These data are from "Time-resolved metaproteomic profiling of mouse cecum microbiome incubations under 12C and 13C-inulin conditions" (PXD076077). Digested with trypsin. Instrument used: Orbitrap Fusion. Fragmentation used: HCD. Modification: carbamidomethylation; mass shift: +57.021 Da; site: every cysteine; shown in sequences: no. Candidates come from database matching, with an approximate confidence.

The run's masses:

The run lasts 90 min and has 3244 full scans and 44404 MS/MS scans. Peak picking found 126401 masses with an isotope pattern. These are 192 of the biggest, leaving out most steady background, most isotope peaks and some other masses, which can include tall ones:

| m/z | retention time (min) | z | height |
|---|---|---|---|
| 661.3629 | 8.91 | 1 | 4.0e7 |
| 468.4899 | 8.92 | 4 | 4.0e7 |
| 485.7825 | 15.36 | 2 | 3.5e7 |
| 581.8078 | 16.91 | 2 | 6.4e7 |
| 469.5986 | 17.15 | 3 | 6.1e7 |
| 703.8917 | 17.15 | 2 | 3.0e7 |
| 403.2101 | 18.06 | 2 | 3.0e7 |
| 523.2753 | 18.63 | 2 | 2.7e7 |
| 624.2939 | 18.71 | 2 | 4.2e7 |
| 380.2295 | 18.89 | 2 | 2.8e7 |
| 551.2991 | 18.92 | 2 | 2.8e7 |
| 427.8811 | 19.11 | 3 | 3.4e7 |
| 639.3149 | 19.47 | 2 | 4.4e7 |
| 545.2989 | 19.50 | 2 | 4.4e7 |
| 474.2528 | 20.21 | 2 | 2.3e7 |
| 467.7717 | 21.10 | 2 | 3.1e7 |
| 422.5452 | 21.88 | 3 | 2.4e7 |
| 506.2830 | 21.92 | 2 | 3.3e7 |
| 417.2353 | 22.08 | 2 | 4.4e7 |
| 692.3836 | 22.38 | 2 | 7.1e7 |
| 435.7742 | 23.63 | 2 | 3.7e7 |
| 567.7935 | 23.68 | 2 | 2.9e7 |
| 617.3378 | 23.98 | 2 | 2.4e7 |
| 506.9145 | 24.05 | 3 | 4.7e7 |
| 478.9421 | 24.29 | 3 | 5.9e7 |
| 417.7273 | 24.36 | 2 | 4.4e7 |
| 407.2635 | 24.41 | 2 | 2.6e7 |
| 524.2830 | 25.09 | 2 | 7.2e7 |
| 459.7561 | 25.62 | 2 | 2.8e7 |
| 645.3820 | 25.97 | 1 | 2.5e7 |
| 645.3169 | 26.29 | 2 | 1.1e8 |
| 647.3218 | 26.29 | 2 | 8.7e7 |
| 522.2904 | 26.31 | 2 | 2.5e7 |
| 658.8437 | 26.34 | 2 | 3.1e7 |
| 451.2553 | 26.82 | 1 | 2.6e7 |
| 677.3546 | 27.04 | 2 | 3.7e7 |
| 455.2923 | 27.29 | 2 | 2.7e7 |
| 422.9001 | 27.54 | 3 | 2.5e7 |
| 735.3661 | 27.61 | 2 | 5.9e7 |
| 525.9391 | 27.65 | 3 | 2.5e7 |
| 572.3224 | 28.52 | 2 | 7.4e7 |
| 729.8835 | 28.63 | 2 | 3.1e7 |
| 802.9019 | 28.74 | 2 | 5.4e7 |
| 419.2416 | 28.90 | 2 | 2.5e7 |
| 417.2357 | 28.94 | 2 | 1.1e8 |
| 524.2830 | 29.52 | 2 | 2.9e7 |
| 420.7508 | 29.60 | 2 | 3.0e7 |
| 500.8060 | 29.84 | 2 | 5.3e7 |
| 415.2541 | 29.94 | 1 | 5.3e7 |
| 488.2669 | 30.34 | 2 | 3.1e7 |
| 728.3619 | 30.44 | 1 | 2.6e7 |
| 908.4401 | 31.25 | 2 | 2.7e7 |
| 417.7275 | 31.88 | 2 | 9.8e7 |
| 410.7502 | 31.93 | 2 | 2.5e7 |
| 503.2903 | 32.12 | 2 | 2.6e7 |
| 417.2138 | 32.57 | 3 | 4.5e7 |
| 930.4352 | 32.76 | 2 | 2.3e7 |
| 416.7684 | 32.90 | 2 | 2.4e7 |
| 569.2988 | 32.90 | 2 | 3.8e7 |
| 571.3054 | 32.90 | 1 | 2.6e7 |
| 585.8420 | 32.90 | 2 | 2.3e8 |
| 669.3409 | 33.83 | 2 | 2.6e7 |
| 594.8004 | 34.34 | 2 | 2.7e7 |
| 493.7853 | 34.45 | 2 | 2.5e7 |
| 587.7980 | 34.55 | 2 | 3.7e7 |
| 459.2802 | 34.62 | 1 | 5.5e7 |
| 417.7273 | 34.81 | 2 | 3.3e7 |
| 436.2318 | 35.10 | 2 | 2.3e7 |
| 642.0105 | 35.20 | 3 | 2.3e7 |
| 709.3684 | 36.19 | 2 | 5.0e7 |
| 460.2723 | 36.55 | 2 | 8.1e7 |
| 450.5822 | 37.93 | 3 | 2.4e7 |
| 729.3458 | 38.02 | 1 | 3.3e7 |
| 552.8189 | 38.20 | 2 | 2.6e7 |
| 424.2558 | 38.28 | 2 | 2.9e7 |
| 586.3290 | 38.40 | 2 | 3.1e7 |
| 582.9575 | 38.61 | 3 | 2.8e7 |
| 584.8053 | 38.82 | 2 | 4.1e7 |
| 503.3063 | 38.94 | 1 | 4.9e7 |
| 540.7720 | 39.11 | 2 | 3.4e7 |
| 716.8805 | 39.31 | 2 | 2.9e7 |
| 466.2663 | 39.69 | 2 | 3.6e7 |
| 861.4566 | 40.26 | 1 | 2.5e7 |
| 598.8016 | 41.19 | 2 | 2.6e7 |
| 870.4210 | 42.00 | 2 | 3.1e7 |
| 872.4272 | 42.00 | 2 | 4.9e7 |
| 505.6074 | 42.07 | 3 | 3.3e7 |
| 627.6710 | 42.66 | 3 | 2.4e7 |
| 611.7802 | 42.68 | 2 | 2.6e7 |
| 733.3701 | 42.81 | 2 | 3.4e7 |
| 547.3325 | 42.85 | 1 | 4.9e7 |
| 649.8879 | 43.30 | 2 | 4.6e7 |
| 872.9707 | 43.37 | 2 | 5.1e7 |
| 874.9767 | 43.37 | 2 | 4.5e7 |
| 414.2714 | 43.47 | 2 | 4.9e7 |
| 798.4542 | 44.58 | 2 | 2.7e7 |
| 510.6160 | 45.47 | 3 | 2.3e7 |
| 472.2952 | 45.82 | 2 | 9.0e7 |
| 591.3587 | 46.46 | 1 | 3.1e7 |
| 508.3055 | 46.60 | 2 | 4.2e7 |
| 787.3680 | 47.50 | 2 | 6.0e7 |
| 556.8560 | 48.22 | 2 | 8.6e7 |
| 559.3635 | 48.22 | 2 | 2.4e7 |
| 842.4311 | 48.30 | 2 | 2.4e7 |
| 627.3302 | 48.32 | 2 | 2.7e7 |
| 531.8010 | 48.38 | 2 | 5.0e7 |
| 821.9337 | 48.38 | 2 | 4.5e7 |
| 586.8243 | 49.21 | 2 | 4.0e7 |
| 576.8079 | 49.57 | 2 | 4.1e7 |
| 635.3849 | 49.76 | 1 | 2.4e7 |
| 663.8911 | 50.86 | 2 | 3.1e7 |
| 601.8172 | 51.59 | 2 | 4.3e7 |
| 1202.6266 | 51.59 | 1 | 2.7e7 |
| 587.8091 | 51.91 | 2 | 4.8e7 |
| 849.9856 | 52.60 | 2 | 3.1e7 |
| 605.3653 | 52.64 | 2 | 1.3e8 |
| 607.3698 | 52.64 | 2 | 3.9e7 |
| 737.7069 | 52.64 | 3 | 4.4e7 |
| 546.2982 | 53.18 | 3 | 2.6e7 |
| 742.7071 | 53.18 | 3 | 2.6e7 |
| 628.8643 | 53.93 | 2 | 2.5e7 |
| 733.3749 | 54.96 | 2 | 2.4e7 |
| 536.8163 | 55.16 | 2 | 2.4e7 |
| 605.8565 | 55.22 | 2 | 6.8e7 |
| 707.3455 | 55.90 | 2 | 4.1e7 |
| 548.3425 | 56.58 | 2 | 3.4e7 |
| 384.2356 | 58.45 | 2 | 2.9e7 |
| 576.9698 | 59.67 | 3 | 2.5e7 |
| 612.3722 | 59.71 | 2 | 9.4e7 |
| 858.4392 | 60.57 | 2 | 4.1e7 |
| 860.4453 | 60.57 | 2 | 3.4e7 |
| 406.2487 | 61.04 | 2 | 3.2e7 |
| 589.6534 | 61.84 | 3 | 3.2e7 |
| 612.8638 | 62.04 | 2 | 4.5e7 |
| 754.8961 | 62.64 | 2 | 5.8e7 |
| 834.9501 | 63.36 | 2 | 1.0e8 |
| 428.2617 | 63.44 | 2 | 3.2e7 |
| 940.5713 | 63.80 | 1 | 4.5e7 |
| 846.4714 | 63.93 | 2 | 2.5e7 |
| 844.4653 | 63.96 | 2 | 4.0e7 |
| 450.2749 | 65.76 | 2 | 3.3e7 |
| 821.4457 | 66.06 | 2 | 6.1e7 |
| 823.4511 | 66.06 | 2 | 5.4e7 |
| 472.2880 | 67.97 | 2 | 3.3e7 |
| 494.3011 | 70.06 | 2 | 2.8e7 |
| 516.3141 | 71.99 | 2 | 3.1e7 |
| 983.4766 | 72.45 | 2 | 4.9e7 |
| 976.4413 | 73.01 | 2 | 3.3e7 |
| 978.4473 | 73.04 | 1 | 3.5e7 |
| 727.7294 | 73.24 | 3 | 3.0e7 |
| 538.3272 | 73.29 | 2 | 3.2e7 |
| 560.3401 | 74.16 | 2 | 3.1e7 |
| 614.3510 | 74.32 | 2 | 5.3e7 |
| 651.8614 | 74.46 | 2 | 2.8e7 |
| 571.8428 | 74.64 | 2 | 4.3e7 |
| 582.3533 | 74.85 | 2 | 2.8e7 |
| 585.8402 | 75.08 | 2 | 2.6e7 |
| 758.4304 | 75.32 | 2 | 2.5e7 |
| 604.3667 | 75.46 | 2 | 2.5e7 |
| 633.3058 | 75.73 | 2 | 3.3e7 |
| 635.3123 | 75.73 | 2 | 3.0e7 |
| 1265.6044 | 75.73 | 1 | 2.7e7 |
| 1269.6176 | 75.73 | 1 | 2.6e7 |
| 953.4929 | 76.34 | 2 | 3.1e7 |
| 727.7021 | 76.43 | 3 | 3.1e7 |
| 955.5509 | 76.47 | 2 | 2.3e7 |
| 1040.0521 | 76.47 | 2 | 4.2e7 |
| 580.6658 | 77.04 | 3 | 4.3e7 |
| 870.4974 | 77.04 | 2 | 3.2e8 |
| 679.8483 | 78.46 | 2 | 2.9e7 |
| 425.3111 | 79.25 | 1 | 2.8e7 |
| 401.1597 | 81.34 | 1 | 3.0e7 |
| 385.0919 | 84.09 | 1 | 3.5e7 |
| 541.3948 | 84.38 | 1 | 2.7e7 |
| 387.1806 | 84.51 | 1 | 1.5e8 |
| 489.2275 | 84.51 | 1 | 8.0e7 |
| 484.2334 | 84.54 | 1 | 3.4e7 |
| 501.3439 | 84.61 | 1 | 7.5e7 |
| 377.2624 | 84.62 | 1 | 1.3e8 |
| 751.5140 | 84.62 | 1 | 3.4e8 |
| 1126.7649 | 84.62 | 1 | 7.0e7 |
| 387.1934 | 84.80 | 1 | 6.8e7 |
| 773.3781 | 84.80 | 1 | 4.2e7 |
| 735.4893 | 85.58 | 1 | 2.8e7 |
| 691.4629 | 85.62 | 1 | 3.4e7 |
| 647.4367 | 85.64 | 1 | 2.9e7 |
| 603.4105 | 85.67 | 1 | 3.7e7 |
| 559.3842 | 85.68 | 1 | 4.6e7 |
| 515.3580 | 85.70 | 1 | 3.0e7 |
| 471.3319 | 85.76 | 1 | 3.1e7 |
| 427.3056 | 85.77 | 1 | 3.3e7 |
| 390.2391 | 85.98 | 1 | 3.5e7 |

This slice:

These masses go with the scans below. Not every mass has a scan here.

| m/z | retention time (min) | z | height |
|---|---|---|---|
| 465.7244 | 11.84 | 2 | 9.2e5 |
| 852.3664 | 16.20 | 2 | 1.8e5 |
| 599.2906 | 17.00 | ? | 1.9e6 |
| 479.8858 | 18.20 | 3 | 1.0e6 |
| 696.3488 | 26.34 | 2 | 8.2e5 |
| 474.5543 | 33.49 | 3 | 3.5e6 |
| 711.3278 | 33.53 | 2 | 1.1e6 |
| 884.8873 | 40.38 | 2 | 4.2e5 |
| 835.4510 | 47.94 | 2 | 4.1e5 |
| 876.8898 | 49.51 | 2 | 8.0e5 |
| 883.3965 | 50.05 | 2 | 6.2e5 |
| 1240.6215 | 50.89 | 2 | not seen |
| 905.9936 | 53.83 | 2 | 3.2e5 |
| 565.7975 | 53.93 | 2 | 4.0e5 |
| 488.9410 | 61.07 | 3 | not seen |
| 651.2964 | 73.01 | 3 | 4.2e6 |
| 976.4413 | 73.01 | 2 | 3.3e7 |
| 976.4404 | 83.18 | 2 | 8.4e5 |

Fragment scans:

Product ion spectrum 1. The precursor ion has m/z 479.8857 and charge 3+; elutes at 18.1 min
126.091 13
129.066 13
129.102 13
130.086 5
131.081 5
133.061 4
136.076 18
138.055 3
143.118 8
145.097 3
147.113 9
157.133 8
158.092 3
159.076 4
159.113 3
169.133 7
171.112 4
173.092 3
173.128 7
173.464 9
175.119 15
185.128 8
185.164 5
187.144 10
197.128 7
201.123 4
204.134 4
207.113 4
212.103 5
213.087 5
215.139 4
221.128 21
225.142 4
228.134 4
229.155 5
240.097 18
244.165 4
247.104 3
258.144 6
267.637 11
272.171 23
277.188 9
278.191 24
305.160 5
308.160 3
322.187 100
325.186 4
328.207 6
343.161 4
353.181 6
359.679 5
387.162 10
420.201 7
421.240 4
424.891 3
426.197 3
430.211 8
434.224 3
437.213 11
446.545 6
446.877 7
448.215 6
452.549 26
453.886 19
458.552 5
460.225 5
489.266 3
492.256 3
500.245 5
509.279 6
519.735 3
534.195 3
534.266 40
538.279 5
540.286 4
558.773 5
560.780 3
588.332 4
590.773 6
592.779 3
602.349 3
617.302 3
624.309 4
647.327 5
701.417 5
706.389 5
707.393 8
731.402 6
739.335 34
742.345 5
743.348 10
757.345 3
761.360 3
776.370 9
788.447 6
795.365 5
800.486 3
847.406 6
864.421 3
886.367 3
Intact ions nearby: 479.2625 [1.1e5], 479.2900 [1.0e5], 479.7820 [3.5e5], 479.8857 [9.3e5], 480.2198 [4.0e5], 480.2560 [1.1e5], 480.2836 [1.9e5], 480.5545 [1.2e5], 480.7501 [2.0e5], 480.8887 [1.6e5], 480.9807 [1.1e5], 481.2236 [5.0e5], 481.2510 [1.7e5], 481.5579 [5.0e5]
Top candidate: EQLRDDM(+15.99)PDFR
Confidence in the match: very strong
Other contenders: -
Peaks accounted for: y1-NH3+ at 158.09 | y1+ at 175.12 | b2-H2O+ at 240.10 | y4++ at 267.64 | y2-NH3+ at 305.16 | y2+ at 322.19 | b3-H2O+ at 353.18 | internal-RDD at 387.16 | y3+ at 437.21 | parent-CH4SO+++ at 458.55 | internal-LRDD at 500.25 | b4-H2O+ at 509.28 | internal-RDDM(+15.99) at 534.20 | y4+ at 534.27 | y9-CH4SO++ at 558.77 | y9++ at 590.77 | y5-CH4SO+ at 617.30 | b5-H2O+ at 624.31 | b6-H2O+ at 739.34 | b6+ at 757.35 | b7-H2O+ at 886.37

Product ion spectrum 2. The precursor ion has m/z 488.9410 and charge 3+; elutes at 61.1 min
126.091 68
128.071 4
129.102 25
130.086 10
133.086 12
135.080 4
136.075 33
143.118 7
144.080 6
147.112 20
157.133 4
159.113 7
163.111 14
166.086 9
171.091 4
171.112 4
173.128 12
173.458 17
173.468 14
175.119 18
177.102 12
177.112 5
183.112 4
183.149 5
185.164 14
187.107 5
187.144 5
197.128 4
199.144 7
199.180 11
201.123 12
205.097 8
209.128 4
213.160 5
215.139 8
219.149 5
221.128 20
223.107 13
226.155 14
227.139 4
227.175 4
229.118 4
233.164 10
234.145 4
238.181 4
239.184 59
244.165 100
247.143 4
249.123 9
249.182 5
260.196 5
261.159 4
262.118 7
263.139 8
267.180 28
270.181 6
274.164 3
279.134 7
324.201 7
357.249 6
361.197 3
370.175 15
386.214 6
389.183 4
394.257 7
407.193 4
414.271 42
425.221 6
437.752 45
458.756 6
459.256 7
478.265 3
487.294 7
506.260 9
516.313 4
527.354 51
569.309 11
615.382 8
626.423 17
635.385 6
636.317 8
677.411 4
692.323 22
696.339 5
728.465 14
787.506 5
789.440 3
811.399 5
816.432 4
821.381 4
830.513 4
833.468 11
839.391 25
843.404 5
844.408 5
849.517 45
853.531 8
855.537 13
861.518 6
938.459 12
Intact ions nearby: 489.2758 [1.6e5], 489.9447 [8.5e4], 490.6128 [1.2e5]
Top candidate: KYDVEGFVLGLPK
Confidence in the match: very strong
Other contenders: -
Peaks accounted for: y1-H2O+ at 129.10 | y1-NH3+ at 130.09 | imm. Y at 136.08 | y1+ at 147.11 | y2-H2O+ at 226.16 | y2-NH3+ at 227.14 | y2+ at 244.17 | internal-VLG at 270.18 | y3+ at 357.25 | b3-H2O+ at 389.18 | b3+ at 407.19 | y4+ at 414.27 | a4+ at 478.27 | b4+ at 506.26 | y5+ at 527.35 | y6+ at 626.42 | b6+ at 692.32 | a7+ at 811.40 | b7-H2O+ at 821.38 | y8+ at 830.51 | b7+ at 839.39 | b8+ at 938.46

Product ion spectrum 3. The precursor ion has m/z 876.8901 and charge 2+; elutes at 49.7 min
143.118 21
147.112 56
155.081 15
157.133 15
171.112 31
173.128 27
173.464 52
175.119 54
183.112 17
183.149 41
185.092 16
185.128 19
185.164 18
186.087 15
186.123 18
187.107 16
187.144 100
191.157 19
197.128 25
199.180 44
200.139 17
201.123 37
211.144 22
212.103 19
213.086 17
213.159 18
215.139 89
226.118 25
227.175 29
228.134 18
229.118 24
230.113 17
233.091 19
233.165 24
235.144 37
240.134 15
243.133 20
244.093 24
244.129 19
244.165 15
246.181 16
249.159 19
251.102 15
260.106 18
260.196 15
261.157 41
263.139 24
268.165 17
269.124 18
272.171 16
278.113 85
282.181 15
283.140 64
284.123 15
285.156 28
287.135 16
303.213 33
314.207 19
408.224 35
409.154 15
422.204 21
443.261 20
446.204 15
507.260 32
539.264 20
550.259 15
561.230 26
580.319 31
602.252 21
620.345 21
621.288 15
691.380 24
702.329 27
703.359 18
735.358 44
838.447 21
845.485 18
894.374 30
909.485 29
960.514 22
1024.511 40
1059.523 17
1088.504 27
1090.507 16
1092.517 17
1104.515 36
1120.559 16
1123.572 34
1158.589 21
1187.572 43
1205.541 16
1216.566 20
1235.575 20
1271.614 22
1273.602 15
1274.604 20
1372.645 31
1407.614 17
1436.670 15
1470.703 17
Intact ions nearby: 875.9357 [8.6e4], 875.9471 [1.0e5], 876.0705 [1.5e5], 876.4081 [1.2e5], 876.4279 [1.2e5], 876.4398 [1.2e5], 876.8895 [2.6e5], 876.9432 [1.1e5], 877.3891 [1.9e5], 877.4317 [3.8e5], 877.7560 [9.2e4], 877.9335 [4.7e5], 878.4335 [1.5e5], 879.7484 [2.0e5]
Top candidate: YNMQQGTDIYMFNK
Confidence in the match: strong
Other contenders: -
Peaks accounted for: y1+ at 147.11 | y2-NH3+ at 244.13 | b2-H2O+ at 260.11 | y2+ at 261.16 | b2+ at 278.11 | y3+ at 408.22 | b3+ at 409.15 | y4+ at 539.26 | y5+ at 702.33 | y9+ at 1088.50 | y10+ at 1216.57
Apparently also in the isolation window: LGNPGQYDAFAINM(+15.99)VK, charge 2, m/z 877.43; its peaks: b2+ at 171.11 | y2+ at 246.18 | b3+ at 285.16 | y4+ at 507.26 | y5+ at 620.35 | y6+ at 691.38 | y7+ at 838.45 | y8+ at 909.49 | y9+ at 1024.51 | y10+ at 1187.57

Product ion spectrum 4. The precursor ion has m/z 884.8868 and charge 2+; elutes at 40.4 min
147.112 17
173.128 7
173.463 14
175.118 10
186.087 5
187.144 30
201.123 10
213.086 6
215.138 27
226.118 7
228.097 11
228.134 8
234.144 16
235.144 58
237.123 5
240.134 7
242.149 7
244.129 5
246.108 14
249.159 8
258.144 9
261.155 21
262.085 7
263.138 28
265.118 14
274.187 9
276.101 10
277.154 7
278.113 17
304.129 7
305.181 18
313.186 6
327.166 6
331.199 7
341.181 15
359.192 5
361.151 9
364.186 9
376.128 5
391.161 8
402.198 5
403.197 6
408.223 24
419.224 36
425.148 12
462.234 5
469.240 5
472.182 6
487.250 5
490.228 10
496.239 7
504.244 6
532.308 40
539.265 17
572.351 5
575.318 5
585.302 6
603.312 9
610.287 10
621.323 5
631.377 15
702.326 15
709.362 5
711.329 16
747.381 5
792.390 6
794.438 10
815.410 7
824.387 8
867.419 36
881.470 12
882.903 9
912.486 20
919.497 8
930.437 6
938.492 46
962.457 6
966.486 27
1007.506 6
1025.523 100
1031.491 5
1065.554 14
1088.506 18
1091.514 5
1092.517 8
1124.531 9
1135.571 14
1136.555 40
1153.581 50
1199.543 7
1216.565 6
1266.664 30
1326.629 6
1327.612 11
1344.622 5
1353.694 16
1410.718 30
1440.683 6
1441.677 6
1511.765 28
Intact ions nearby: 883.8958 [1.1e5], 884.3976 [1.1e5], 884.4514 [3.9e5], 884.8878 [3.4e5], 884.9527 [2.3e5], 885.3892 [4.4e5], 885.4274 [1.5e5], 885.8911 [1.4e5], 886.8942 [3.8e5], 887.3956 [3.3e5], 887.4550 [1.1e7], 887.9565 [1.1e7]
Against scan 3, this peptide measures about 15.99 Da heavier. Recurring here: that scan's b2+, y1+, y2+, y3+, y4+, y5+, y9+ and y10+. Moved by the same mass: scan 3's b3+ to 425.15.
Top candidate: YNM(+15.99)QQGTDIYMFNK
Confidence in the match: strong
Other contenders: -
Peaks accounted for: y1+ at 147.11 | y2-NH3+ at 244.13 | y2+ at 261.16 | b2+ at 278.11 | b3-CH4SO+ at 361.15 | y3+ at 408.22 | b3+ at 425.15 | y4+ at 539.27 | y5+ at 702.33 | y6+ at 815.41 | y7+ at 930.44 | y8+ at 1031.49 | y9+ at 1088.51 | y10-NH3+ at 1199.54 | y10+ at 1216.57 | y11+ at 1344.62

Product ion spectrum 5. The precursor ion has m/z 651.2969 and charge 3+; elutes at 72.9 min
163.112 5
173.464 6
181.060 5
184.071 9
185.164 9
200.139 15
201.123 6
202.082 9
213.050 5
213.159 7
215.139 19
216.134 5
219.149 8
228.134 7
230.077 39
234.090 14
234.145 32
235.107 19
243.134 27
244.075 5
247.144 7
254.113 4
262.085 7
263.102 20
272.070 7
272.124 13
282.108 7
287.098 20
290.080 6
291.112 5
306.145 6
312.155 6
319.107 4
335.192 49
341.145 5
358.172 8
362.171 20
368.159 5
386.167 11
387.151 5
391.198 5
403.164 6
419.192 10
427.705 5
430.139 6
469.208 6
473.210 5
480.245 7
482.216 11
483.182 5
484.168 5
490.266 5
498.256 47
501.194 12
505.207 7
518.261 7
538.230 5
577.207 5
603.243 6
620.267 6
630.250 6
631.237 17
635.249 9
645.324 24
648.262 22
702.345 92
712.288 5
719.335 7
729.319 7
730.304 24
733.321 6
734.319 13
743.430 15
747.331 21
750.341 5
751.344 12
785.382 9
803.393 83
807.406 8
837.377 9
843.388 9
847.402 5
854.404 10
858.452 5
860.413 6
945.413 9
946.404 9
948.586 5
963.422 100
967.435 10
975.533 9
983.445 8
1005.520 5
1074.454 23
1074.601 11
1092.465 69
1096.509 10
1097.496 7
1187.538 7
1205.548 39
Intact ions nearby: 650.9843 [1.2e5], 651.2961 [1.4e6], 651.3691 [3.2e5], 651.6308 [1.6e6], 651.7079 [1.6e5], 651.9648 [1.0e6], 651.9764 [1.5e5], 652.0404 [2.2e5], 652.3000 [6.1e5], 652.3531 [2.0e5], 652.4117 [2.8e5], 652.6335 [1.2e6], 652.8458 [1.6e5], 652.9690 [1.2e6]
Top candidate: NDGVDFVLECTGFYTSK
Confidence in the match: very strong
Other contenders: -
Peaks accounted for: internal-VL-CO at 185.16 | a2+ at 202.08 | b2-NH3+ at 213.05 | internal-VL at 213.16 | internal-LE-CO at 215.14 | y2-H2O+ at 216.13 | internal-FV-CO at 219.15 | b2+ at 230.08 | internal-CT-CO at 234.09 | y2+ at 234.15 | internal-DF-CO at 235.11 | internal-LE at 243.13 | internal-CT-H2O at 244.08 | internal-FV at 247.14 | internal-CT at 262.09 | internal-DF at 263.10 | internal-EC-H2O at 272.07 | internal-DGV at 272.12 | b3+ at 287.10 | internal-EC at 290.08 | internal-TGF at 306.15 | internal-CTG at 319.11 | y3+ at 335.19 | a4+ at 358.17 | internal-VDF at 362.17 | b4-H2O+ at 368.16 | b4+ at 386.17 | internal-DGVD at 387.15 | internal-LEC at 403.16 | internal-GVDF at 419.19 | internal-TGFY at 469.21 | y8-H2O++ at 473.21 | y4-H2O+ at 480.25 | y8++ at 482.22 | b5-H2O+ at 483.18 | b5-NH3+ at 484.17 | y4+ at 498.26 | b5+ at 501.19 | a6+ at 620.27 | b6-H2O+ at 630.25 | b6-NH3+ at 631.24 | y5+ at 645.32 | b6+ at 648.26 | y6+ at 702.35 | a7+ at 719.34 | b7-H2O+ at 729.32 | b7-NH3+ at 730.30 | b7+ at 747.33 | y7-H2O+ at 785.38 | y7+ at 803.39 | b8-NH3+ at 843.39 | b8+ at 860.41 | y8-H2O+ at 945.41 | y8-NH3+ at 946.40 | y8+ at 963.42 | y9-H2O+ at 1074.45 | y9+ at 1092.47 | y10-H2O+ at 1187.54 | y10+ at 1205.55

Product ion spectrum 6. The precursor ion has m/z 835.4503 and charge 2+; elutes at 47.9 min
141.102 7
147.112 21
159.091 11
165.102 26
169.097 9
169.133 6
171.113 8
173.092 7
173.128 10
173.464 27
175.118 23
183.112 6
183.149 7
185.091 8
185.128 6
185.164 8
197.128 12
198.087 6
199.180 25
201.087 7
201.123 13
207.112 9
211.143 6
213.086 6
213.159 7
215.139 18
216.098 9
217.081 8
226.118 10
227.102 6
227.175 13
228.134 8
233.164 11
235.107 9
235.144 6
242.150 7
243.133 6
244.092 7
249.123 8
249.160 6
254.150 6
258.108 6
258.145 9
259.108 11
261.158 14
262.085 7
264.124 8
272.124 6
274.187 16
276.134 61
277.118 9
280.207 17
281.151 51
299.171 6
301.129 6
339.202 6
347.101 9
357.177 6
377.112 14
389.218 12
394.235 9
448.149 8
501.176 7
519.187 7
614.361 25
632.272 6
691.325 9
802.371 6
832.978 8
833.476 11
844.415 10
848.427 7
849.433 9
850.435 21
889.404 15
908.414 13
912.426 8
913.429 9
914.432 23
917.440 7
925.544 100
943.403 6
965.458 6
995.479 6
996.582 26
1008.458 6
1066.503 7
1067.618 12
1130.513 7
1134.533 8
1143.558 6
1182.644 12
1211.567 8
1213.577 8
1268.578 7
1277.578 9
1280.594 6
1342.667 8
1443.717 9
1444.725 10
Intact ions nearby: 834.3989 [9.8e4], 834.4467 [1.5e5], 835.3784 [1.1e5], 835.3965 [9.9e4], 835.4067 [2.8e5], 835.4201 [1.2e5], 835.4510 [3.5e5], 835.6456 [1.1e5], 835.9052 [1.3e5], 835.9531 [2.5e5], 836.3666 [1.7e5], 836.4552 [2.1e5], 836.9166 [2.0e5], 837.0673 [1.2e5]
Top candidate: LITCDAAPTLPLTQR
Confidence in the match: very strong
Other contenders: -
Peaks accounted for: y1+ at 175.12 | a2+ at 199.18 | b2+ at 227.18 | internal-DAA at 258.11 | internal-CDA at 347.10 | internal-TCD at 377.11 | internal-TCDA at 448.15 | y5+ at 614.36 | y8+ at 925.54 | y9+ at 996.58 | y10+ at 1067.62 | y11+ at 1182.64 | y12+ at 1342.67 | y13+ at 1443.72 | y13+ iso1 at 1444.73

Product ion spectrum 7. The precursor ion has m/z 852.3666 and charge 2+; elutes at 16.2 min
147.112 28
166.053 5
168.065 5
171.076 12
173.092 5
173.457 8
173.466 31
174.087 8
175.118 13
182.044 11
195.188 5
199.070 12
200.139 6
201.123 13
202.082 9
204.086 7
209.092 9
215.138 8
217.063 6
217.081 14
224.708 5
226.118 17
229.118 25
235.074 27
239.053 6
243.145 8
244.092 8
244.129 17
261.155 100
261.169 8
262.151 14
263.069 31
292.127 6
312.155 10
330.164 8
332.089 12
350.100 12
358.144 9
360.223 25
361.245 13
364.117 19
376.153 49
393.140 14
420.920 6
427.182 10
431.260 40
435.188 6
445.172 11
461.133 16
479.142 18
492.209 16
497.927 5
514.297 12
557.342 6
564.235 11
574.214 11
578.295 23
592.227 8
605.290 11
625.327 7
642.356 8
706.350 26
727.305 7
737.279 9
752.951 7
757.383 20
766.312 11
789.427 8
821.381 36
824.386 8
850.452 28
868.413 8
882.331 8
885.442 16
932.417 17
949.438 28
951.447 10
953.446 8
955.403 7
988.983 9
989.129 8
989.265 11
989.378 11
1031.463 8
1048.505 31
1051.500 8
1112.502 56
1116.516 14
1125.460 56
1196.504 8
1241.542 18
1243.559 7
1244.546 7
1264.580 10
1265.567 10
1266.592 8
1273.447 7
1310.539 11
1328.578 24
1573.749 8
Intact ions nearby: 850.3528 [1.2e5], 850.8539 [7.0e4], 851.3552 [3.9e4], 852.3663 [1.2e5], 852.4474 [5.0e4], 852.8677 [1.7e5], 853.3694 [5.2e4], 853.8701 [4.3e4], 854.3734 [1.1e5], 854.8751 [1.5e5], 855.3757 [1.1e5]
Top candidate: LDM(+15.99)SEYQDQM(+15.99)AVNK
Confidence in the match: very strong
Other contenders: -
Peaks accounted for: y1+ at 147.11 | a2+ at 201.12 | b2+ at 229.12 | y2-H2O+ at 243.15 | y2-NH3+ at 244.13 | y2+ at 261.16 | b3-CH4SO+ at 312.16 | internal-DM(+15.99)S-H2O at 332.09 | internal-DM(+15.99)S at 350.10 | b3-H2O+ at 358.14 | y3+ at 360.22 | internal-M(+15.99)SE at 364.12 | b3+ at 376.15 | y4+ at 431.26 | b4-H2O+ at 445.17 | internal-DM(+15.99)SE at 479.14 | y5-CH4SO+ at 514.30 | a5+ at 564.24 | b5-H2O+ at 574.21 | y5+ at 578.30 | b5+ at 592.23 | y6-CH4SO+ at 642.36 | y6+ at 706.35 | b6-H2O+ at 737.28 | y7-CH4SO+ at 757.38 | y7+ at 821.38 | y8-CH4SO+ at 885.44 | y8-NH3+ at 932.42 | y8+ at 949.44 | y9-CH4SO+ at 1048.51 | y9+ at 1112.50 | y10+ at 1241.54 | y11-CH4SO+ at 1264.58 | y11+ at 1328.58

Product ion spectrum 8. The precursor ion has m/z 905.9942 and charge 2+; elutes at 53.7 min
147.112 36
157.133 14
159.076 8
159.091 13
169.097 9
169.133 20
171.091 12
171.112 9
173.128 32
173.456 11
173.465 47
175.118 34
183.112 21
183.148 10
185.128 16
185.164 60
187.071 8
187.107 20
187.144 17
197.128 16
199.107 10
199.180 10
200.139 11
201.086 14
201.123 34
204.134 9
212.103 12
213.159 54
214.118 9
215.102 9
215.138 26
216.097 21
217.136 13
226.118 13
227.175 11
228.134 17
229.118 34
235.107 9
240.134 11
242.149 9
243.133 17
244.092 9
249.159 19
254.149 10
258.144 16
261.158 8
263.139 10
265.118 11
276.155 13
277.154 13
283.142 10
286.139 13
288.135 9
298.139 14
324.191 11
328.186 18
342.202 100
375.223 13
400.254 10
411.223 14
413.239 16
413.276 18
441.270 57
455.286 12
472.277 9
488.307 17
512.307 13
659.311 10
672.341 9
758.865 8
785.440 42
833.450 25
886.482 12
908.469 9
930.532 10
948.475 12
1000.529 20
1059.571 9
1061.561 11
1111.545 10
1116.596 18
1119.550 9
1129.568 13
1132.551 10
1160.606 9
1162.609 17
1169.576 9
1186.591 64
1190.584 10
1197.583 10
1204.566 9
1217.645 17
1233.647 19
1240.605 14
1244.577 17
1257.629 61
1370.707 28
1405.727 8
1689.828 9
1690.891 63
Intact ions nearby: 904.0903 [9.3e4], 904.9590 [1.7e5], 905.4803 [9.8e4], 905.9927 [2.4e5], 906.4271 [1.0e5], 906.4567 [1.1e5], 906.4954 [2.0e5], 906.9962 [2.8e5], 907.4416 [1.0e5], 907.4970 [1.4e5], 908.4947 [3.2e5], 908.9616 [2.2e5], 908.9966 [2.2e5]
Top candidate: LVEVIAGLNTPDEVVDK
Confidence in the match: strong
Other contenders: -
Peaks accounted for: y1+ at 147.11 | a2+ at 185.16 | b2+ at 213.16 | internal-IAG at 242.15 | b3-H2O+ at 324.19 | internal-VEV at 328.19 | b3+ at 342.20 | internal-EVIA at 413.24 | a4+ at 413.28 | b4+ at 441.27 | y10+ at 1129.57 | y11+ at 1186.59 | y12-NH3+ at 1240.61 | y12+ at 1257.63 | y13+ at 1370.71

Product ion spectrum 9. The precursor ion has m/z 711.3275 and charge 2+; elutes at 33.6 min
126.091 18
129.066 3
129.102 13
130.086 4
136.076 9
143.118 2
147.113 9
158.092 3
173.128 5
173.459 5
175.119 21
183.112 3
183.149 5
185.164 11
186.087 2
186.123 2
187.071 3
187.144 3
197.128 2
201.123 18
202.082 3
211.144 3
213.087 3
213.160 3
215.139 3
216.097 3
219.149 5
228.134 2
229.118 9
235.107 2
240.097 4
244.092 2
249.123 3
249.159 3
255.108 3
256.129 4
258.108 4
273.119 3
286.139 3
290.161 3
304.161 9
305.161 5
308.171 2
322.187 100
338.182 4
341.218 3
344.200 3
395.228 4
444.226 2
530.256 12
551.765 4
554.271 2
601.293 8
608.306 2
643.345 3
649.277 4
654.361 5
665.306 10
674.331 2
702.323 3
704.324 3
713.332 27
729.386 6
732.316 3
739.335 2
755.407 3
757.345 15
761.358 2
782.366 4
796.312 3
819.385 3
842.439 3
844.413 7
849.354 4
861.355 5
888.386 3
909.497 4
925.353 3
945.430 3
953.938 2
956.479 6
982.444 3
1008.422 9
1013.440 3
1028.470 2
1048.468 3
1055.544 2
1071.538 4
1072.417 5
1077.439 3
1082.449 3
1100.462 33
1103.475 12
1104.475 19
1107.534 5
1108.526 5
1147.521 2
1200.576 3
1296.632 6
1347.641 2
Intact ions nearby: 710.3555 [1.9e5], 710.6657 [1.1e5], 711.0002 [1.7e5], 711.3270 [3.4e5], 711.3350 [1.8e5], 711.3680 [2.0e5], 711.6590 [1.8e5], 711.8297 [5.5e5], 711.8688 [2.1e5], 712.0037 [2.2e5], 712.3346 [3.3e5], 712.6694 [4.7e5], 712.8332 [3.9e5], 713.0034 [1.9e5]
Compared with scan 1, this peptide measures about 15.99 Da lighter. Shared peaks include that scan's b6+, y1+ and y2+.
Top candidate: EQLRDDMPDFR
Confidence in the match: very strong
Other contenders: -
Peaks accounted for: y1-NH3+ at 158.09 | y1+ at 175.12 | b2-H2O+ at 240.10 | b2+ at 258.11 | y2-NH3+ at 305.16 | y2+ at 322.19 | y5+ at 665.31 | parent-H2O++ at 702.32 | b6-H2O+ at 739.34 | b6+ at 757.35 | b7+ at 888.39 | b9-H2O+ at 1082.45 | b9+ at 1100.46 | y9-NH3+ at 1147.52

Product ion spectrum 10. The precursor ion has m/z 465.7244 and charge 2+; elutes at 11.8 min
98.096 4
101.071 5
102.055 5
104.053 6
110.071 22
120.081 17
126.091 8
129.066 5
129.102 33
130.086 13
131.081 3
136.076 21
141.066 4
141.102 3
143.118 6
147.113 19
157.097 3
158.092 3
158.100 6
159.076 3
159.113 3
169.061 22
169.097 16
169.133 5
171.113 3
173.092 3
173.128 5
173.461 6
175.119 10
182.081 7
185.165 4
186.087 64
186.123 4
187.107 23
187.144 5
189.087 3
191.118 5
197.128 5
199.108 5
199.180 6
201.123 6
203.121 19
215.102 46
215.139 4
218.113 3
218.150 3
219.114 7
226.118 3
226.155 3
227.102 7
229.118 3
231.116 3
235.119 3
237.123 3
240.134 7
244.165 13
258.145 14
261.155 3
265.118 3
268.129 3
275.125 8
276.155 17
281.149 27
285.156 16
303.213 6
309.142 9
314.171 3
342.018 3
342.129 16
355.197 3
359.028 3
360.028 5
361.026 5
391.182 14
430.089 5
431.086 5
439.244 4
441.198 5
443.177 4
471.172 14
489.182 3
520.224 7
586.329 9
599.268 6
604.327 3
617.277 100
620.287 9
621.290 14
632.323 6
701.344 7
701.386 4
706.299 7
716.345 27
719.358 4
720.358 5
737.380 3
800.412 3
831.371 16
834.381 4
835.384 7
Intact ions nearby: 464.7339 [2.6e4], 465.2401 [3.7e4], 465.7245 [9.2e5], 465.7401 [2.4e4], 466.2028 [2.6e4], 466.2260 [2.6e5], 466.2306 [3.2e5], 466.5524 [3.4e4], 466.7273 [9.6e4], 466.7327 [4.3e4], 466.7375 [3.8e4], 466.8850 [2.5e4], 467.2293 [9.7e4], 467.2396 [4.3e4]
Top candidate: VDVPEDEK
Confidence in the match: very strong
Other contenders: -
Peaks accounted for: imm. E at 102.06 | y1-H2O+ at 129.10 | y1-NH3+ at 130.09 | y1+ at 147.11 | a2+ at 187.11 | b2+ at 215.10 | y2-H2O+ at 258.15 | y2+ at 276.16 | y5++ at 309.14 | b3+ at 314.17 | internal-PED at 342.13 | y3+ at 391.18 | internal-DVPE at 441.20 | internal-PEDE at 471.17 | y4+ at 520.22 | y5-H2O+ at 599.27 | y5+ at 617.28 | y6+ at 716.35 | y7+ at 831.37

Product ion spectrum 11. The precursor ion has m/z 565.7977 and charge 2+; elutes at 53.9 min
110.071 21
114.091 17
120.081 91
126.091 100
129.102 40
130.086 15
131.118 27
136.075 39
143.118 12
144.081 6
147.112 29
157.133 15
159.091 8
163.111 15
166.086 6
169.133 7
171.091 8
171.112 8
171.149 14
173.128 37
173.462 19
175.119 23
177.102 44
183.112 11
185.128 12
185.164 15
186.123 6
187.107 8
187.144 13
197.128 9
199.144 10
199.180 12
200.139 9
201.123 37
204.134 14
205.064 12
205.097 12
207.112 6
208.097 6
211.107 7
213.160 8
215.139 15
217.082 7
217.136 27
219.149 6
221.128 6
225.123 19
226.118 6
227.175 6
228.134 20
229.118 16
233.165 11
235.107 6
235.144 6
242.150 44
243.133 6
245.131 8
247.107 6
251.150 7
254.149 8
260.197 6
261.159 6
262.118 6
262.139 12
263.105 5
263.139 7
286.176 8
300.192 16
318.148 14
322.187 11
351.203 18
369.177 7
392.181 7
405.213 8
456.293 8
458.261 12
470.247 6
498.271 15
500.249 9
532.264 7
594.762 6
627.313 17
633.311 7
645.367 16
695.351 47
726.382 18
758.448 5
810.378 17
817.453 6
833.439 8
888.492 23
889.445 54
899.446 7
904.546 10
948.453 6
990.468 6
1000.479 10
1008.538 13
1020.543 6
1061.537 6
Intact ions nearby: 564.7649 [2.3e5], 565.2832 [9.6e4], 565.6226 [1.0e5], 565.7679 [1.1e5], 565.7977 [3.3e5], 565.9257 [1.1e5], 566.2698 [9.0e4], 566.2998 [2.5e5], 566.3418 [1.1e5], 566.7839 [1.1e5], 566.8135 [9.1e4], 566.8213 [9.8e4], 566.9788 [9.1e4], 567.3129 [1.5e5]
Top candidate: LQYVEFFGK
Confidence in the match: very strong
Other contenders: -
Peaks accounted for: imm. F at 120.08 | y1-H2O+ at 129.10 | y1-NH3+ at 130.09 | imm. Y at 136.08 | y1+ at 147.11 | y2-H2O+ at 186.12 | y2-NH3+ at 187.11 | y2+ at 204.13 | b2-NH3+ at 225.12 | b2+ at 242.15 | y3+ at 351.20 | internal-YVE at 392.18 | b3+ at 405.21 | y4+ at 498.27 | y8-H2O++ at 500.25 | y5+ at 627.31 | y6+ at 726.38 | y7+ at 889.45 | y8-NH3+ at 1000.48

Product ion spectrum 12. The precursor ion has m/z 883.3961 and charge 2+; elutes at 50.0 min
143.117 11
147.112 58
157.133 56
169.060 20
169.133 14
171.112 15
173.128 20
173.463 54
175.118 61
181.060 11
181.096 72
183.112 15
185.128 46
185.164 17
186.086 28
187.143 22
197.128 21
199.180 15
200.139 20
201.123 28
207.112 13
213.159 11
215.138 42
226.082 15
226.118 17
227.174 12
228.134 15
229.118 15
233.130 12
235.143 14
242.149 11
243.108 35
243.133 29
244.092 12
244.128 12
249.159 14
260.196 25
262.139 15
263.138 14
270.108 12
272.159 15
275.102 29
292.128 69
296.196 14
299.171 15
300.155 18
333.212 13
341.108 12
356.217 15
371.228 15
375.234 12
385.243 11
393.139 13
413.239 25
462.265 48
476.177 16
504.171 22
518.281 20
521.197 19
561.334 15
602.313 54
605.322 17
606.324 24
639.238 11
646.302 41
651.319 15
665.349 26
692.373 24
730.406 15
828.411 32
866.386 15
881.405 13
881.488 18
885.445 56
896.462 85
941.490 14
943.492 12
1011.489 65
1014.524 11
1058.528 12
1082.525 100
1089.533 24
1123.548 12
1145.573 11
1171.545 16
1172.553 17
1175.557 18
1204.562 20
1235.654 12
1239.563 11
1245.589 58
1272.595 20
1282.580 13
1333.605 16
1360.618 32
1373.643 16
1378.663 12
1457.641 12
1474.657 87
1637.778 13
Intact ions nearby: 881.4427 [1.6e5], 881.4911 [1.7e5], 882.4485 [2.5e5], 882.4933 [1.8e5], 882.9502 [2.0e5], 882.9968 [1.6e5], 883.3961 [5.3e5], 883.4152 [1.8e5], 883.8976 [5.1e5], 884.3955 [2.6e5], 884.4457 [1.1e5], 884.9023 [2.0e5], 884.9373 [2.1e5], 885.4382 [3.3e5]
Top candidate: GQGM(+15.99)TTDDIYFEELK via the M+3 peak
Confidence in the match: strong
Other contenders: -
Peaks accounted for: y1+ at 147.11 | b2-NH3+ at 169.06 | b2+ at 186.09 | b3-NH3+ at 226.08 | b3+ at 243.11 | y2+ at 260.20 | y3-H2O+ at 371.23 | y4+ at 518.28 | y5+ at 665.35 | y6+ at 828.41 | y7+ at 941.49 | y9+ at 1171.55 | y9+ iso1 at 1172.55 | y10+ at 1272.60 | y11+ at 1373.64

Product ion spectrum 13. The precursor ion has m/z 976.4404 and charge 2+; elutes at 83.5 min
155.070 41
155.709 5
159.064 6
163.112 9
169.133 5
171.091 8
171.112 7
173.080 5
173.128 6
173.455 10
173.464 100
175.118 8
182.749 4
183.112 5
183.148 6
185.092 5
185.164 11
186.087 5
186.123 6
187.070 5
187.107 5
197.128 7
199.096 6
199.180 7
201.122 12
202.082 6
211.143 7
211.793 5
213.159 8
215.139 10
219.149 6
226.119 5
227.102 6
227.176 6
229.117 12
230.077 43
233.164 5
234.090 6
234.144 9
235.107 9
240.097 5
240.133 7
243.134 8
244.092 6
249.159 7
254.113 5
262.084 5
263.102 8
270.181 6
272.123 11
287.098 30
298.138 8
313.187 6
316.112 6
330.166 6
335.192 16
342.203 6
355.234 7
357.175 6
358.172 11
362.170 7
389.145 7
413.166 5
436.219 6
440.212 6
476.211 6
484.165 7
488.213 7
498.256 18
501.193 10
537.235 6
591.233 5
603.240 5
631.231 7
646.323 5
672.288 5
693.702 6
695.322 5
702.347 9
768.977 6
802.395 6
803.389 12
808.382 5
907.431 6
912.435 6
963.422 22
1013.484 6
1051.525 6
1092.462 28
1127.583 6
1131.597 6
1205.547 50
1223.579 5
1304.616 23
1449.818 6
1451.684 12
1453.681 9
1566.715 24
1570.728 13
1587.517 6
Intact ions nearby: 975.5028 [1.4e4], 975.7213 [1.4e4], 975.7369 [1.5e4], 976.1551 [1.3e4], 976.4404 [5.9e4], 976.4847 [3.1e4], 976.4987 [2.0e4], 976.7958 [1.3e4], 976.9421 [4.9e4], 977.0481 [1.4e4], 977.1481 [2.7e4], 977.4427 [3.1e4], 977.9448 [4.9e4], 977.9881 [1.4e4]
Same neutral mass as scan 5, at another charge, but 11 min later. Recurring here: that scan's y2+, y3+, y4+, y6+, y7+, y8+, y9+ and y10+.
Top candidate: NDGVDFVLECTGFYTSK
Confidence in the match: very strong
Other contenders: -
Peaks accounted for: a2+ at 202.08 | b2+ at 230.08 | y2+ at 234.14 | internal-DGV at 272.12 | b3+ at 287.10 | y3+ at 335.19 | internal-VLE at 342.20 | internal-VDF at 362.17 | b5-NH3+ at 484.17 | y4+ at 498.26 | b5+ at 501.19 | b6-NH3+ at 631.23 | y6+ at 702.35 | y7+ at 803.39 | y8+ at 963.42 | y9+ at 1092.46 | y10+ at 1205.55 | y11+ at 1304.62 | y12+ at 1451.68 | y13+ at 1566.72

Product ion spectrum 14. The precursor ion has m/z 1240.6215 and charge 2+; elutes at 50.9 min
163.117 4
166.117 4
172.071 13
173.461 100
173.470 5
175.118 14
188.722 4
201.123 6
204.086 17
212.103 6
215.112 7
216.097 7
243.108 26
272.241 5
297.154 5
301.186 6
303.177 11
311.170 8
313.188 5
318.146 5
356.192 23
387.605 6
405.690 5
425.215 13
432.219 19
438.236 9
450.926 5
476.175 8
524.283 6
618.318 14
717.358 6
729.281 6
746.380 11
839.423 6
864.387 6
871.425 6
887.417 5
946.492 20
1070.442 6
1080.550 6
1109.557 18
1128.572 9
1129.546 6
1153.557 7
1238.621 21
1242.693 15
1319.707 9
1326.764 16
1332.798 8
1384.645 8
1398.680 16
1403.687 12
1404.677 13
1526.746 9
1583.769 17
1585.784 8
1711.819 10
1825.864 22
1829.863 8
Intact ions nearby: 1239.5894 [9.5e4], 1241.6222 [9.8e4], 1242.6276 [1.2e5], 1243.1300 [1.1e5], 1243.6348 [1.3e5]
Top candidate: NGALVSINQGQSTTYSLQSVEQR
Confidence in the match: very strong
Other contenders: -
Peaks accounted for: b2+ at 172.07 | y1+ at 175.12 | a3+ at 215.11 | b3+ at 243.11 | y2+ at 303.18 | b4+ at 356.19 | y3+ at 432.22 | b5-NH3+ at 438.24 | b6-H2O+ at 524.28 | y5+ at 618.32 | y6+ at 746.38 | y8+ at 946.49 | y9+ at 1109.56 | y12+ at 1398.68 | y13+ at 1526.75 | y14+ at 1583.77 | y15+ at 1711.82 | y16+ at 1825.86

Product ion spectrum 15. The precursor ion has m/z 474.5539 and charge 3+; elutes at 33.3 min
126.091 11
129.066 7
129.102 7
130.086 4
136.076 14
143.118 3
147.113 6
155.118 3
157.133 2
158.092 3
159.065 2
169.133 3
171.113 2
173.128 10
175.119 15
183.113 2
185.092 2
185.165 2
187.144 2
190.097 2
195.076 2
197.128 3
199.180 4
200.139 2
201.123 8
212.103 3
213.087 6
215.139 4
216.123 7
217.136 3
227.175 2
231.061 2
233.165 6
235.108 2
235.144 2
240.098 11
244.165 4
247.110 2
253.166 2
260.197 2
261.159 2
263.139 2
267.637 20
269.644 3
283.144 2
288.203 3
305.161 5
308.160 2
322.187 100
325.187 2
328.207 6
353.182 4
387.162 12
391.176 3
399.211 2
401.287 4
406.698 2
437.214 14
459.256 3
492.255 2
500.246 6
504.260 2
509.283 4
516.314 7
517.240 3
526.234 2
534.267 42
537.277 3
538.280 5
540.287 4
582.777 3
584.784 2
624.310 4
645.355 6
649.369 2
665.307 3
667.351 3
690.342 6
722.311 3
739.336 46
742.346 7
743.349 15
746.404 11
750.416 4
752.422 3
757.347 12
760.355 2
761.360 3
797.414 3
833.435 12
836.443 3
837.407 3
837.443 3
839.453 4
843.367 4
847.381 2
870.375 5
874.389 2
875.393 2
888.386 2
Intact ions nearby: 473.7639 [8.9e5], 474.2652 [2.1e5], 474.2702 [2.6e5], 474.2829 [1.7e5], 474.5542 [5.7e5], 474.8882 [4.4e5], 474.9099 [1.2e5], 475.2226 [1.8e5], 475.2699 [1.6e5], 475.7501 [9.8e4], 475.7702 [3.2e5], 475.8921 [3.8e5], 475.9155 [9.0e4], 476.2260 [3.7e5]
The same neutral mass as scan 9, in a different charge state and at about the same time. The peaks in common include that scan's b6+, b7+, y1+, y2+ and y5+.
Top candidate: EQLRDDMPDFR
Confidence in the match: very strong
Other contenders: -
Peaks accounted for: y1-NH3+ at 158.09 | y1+ at 175.12 | internal-PD-CO at 185.09 | internal-PD at 213.09 | internal-DD at 231.06 | b2-H2O+ at 240.10 | y4++ at 267.64 | y2-NH3+ at 305.16 | y2+ at 322.19 | b3-H2O+ at 353.18 | internal-RDD at 387.16 | y3+ at 437.21 | internal-LRDD at 500.25 | b4-H2O+ at 509.28 | y4-NH3+ at 517.24 | y8++ at 526.23 | y4+ at 534.27 | y9++ at 582.78 | b5-H2O+ at 624.31 | y5+ at 665.31 | b6-H2O+ at 739.34 | b6+ at 757.35 | b7-H2O+ at 870.38 | b7+ at 888.39

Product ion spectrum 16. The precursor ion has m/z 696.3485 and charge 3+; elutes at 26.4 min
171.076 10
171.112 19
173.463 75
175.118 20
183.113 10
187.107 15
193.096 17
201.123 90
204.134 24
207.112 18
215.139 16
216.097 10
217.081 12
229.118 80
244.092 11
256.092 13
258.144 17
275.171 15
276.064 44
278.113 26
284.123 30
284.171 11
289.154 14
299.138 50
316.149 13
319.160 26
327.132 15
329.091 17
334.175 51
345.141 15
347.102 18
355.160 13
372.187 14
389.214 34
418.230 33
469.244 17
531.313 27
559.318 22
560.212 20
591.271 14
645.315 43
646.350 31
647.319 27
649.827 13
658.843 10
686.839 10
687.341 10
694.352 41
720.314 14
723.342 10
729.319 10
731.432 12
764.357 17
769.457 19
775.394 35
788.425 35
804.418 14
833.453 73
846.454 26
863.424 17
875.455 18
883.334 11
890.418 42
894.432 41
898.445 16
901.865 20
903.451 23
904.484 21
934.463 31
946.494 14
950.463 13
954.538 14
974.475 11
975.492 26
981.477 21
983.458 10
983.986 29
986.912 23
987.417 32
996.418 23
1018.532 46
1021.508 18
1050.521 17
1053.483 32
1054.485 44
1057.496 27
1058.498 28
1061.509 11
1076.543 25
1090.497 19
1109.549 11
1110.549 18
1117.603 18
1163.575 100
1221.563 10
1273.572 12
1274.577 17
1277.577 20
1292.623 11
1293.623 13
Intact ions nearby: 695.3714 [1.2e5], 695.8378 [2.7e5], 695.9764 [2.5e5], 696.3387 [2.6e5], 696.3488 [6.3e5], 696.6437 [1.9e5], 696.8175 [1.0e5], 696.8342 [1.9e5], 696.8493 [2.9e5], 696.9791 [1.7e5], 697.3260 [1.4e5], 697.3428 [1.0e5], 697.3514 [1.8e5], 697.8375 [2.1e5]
Top candidate: unidentified

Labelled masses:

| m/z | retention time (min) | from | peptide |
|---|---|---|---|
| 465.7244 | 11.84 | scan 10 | VDVPEDEK |
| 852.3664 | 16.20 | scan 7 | LDM(+15.99)SEYQDQM(+15.99)AVNK |
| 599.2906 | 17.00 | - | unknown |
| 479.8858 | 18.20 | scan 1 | EQLRDDM(+15.99)PDFR |
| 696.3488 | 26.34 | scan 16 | unknown |
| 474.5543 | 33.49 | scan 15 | EQLRDDMPDFR |
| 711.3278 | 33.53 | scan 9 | EQLRDDMPDFR |
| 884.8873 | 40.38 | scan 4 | YNM(+15.99)QQGTDIYMFNK |
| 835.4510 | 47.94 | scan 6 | LITCDAAPTLPLTQR |
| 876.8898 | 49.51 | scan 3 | YNMQQGTDIYMFNK |
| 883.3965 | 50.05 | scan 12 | GQGM(+15.99)TTDDIYFEELK via the M+3 peak |
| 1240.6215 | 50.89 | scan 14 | NGALVSINQGQSTTYSLQSVEQR |
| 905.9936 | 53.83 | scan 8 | LVEVIAGLNTPDEVVDK |
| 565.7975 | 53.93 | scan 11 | LQYVEFFGK |
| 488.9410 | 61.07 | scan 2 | KYDVEGFVLGLPK |
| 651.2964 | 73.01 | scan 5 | NDGVDFVLECTGFYTSK |
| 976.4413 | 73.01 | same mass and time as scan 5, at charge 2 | NDGVDFVLECTGFYTSK |
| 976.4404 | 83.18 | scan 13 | NDGVDFVLECTGFYTSK |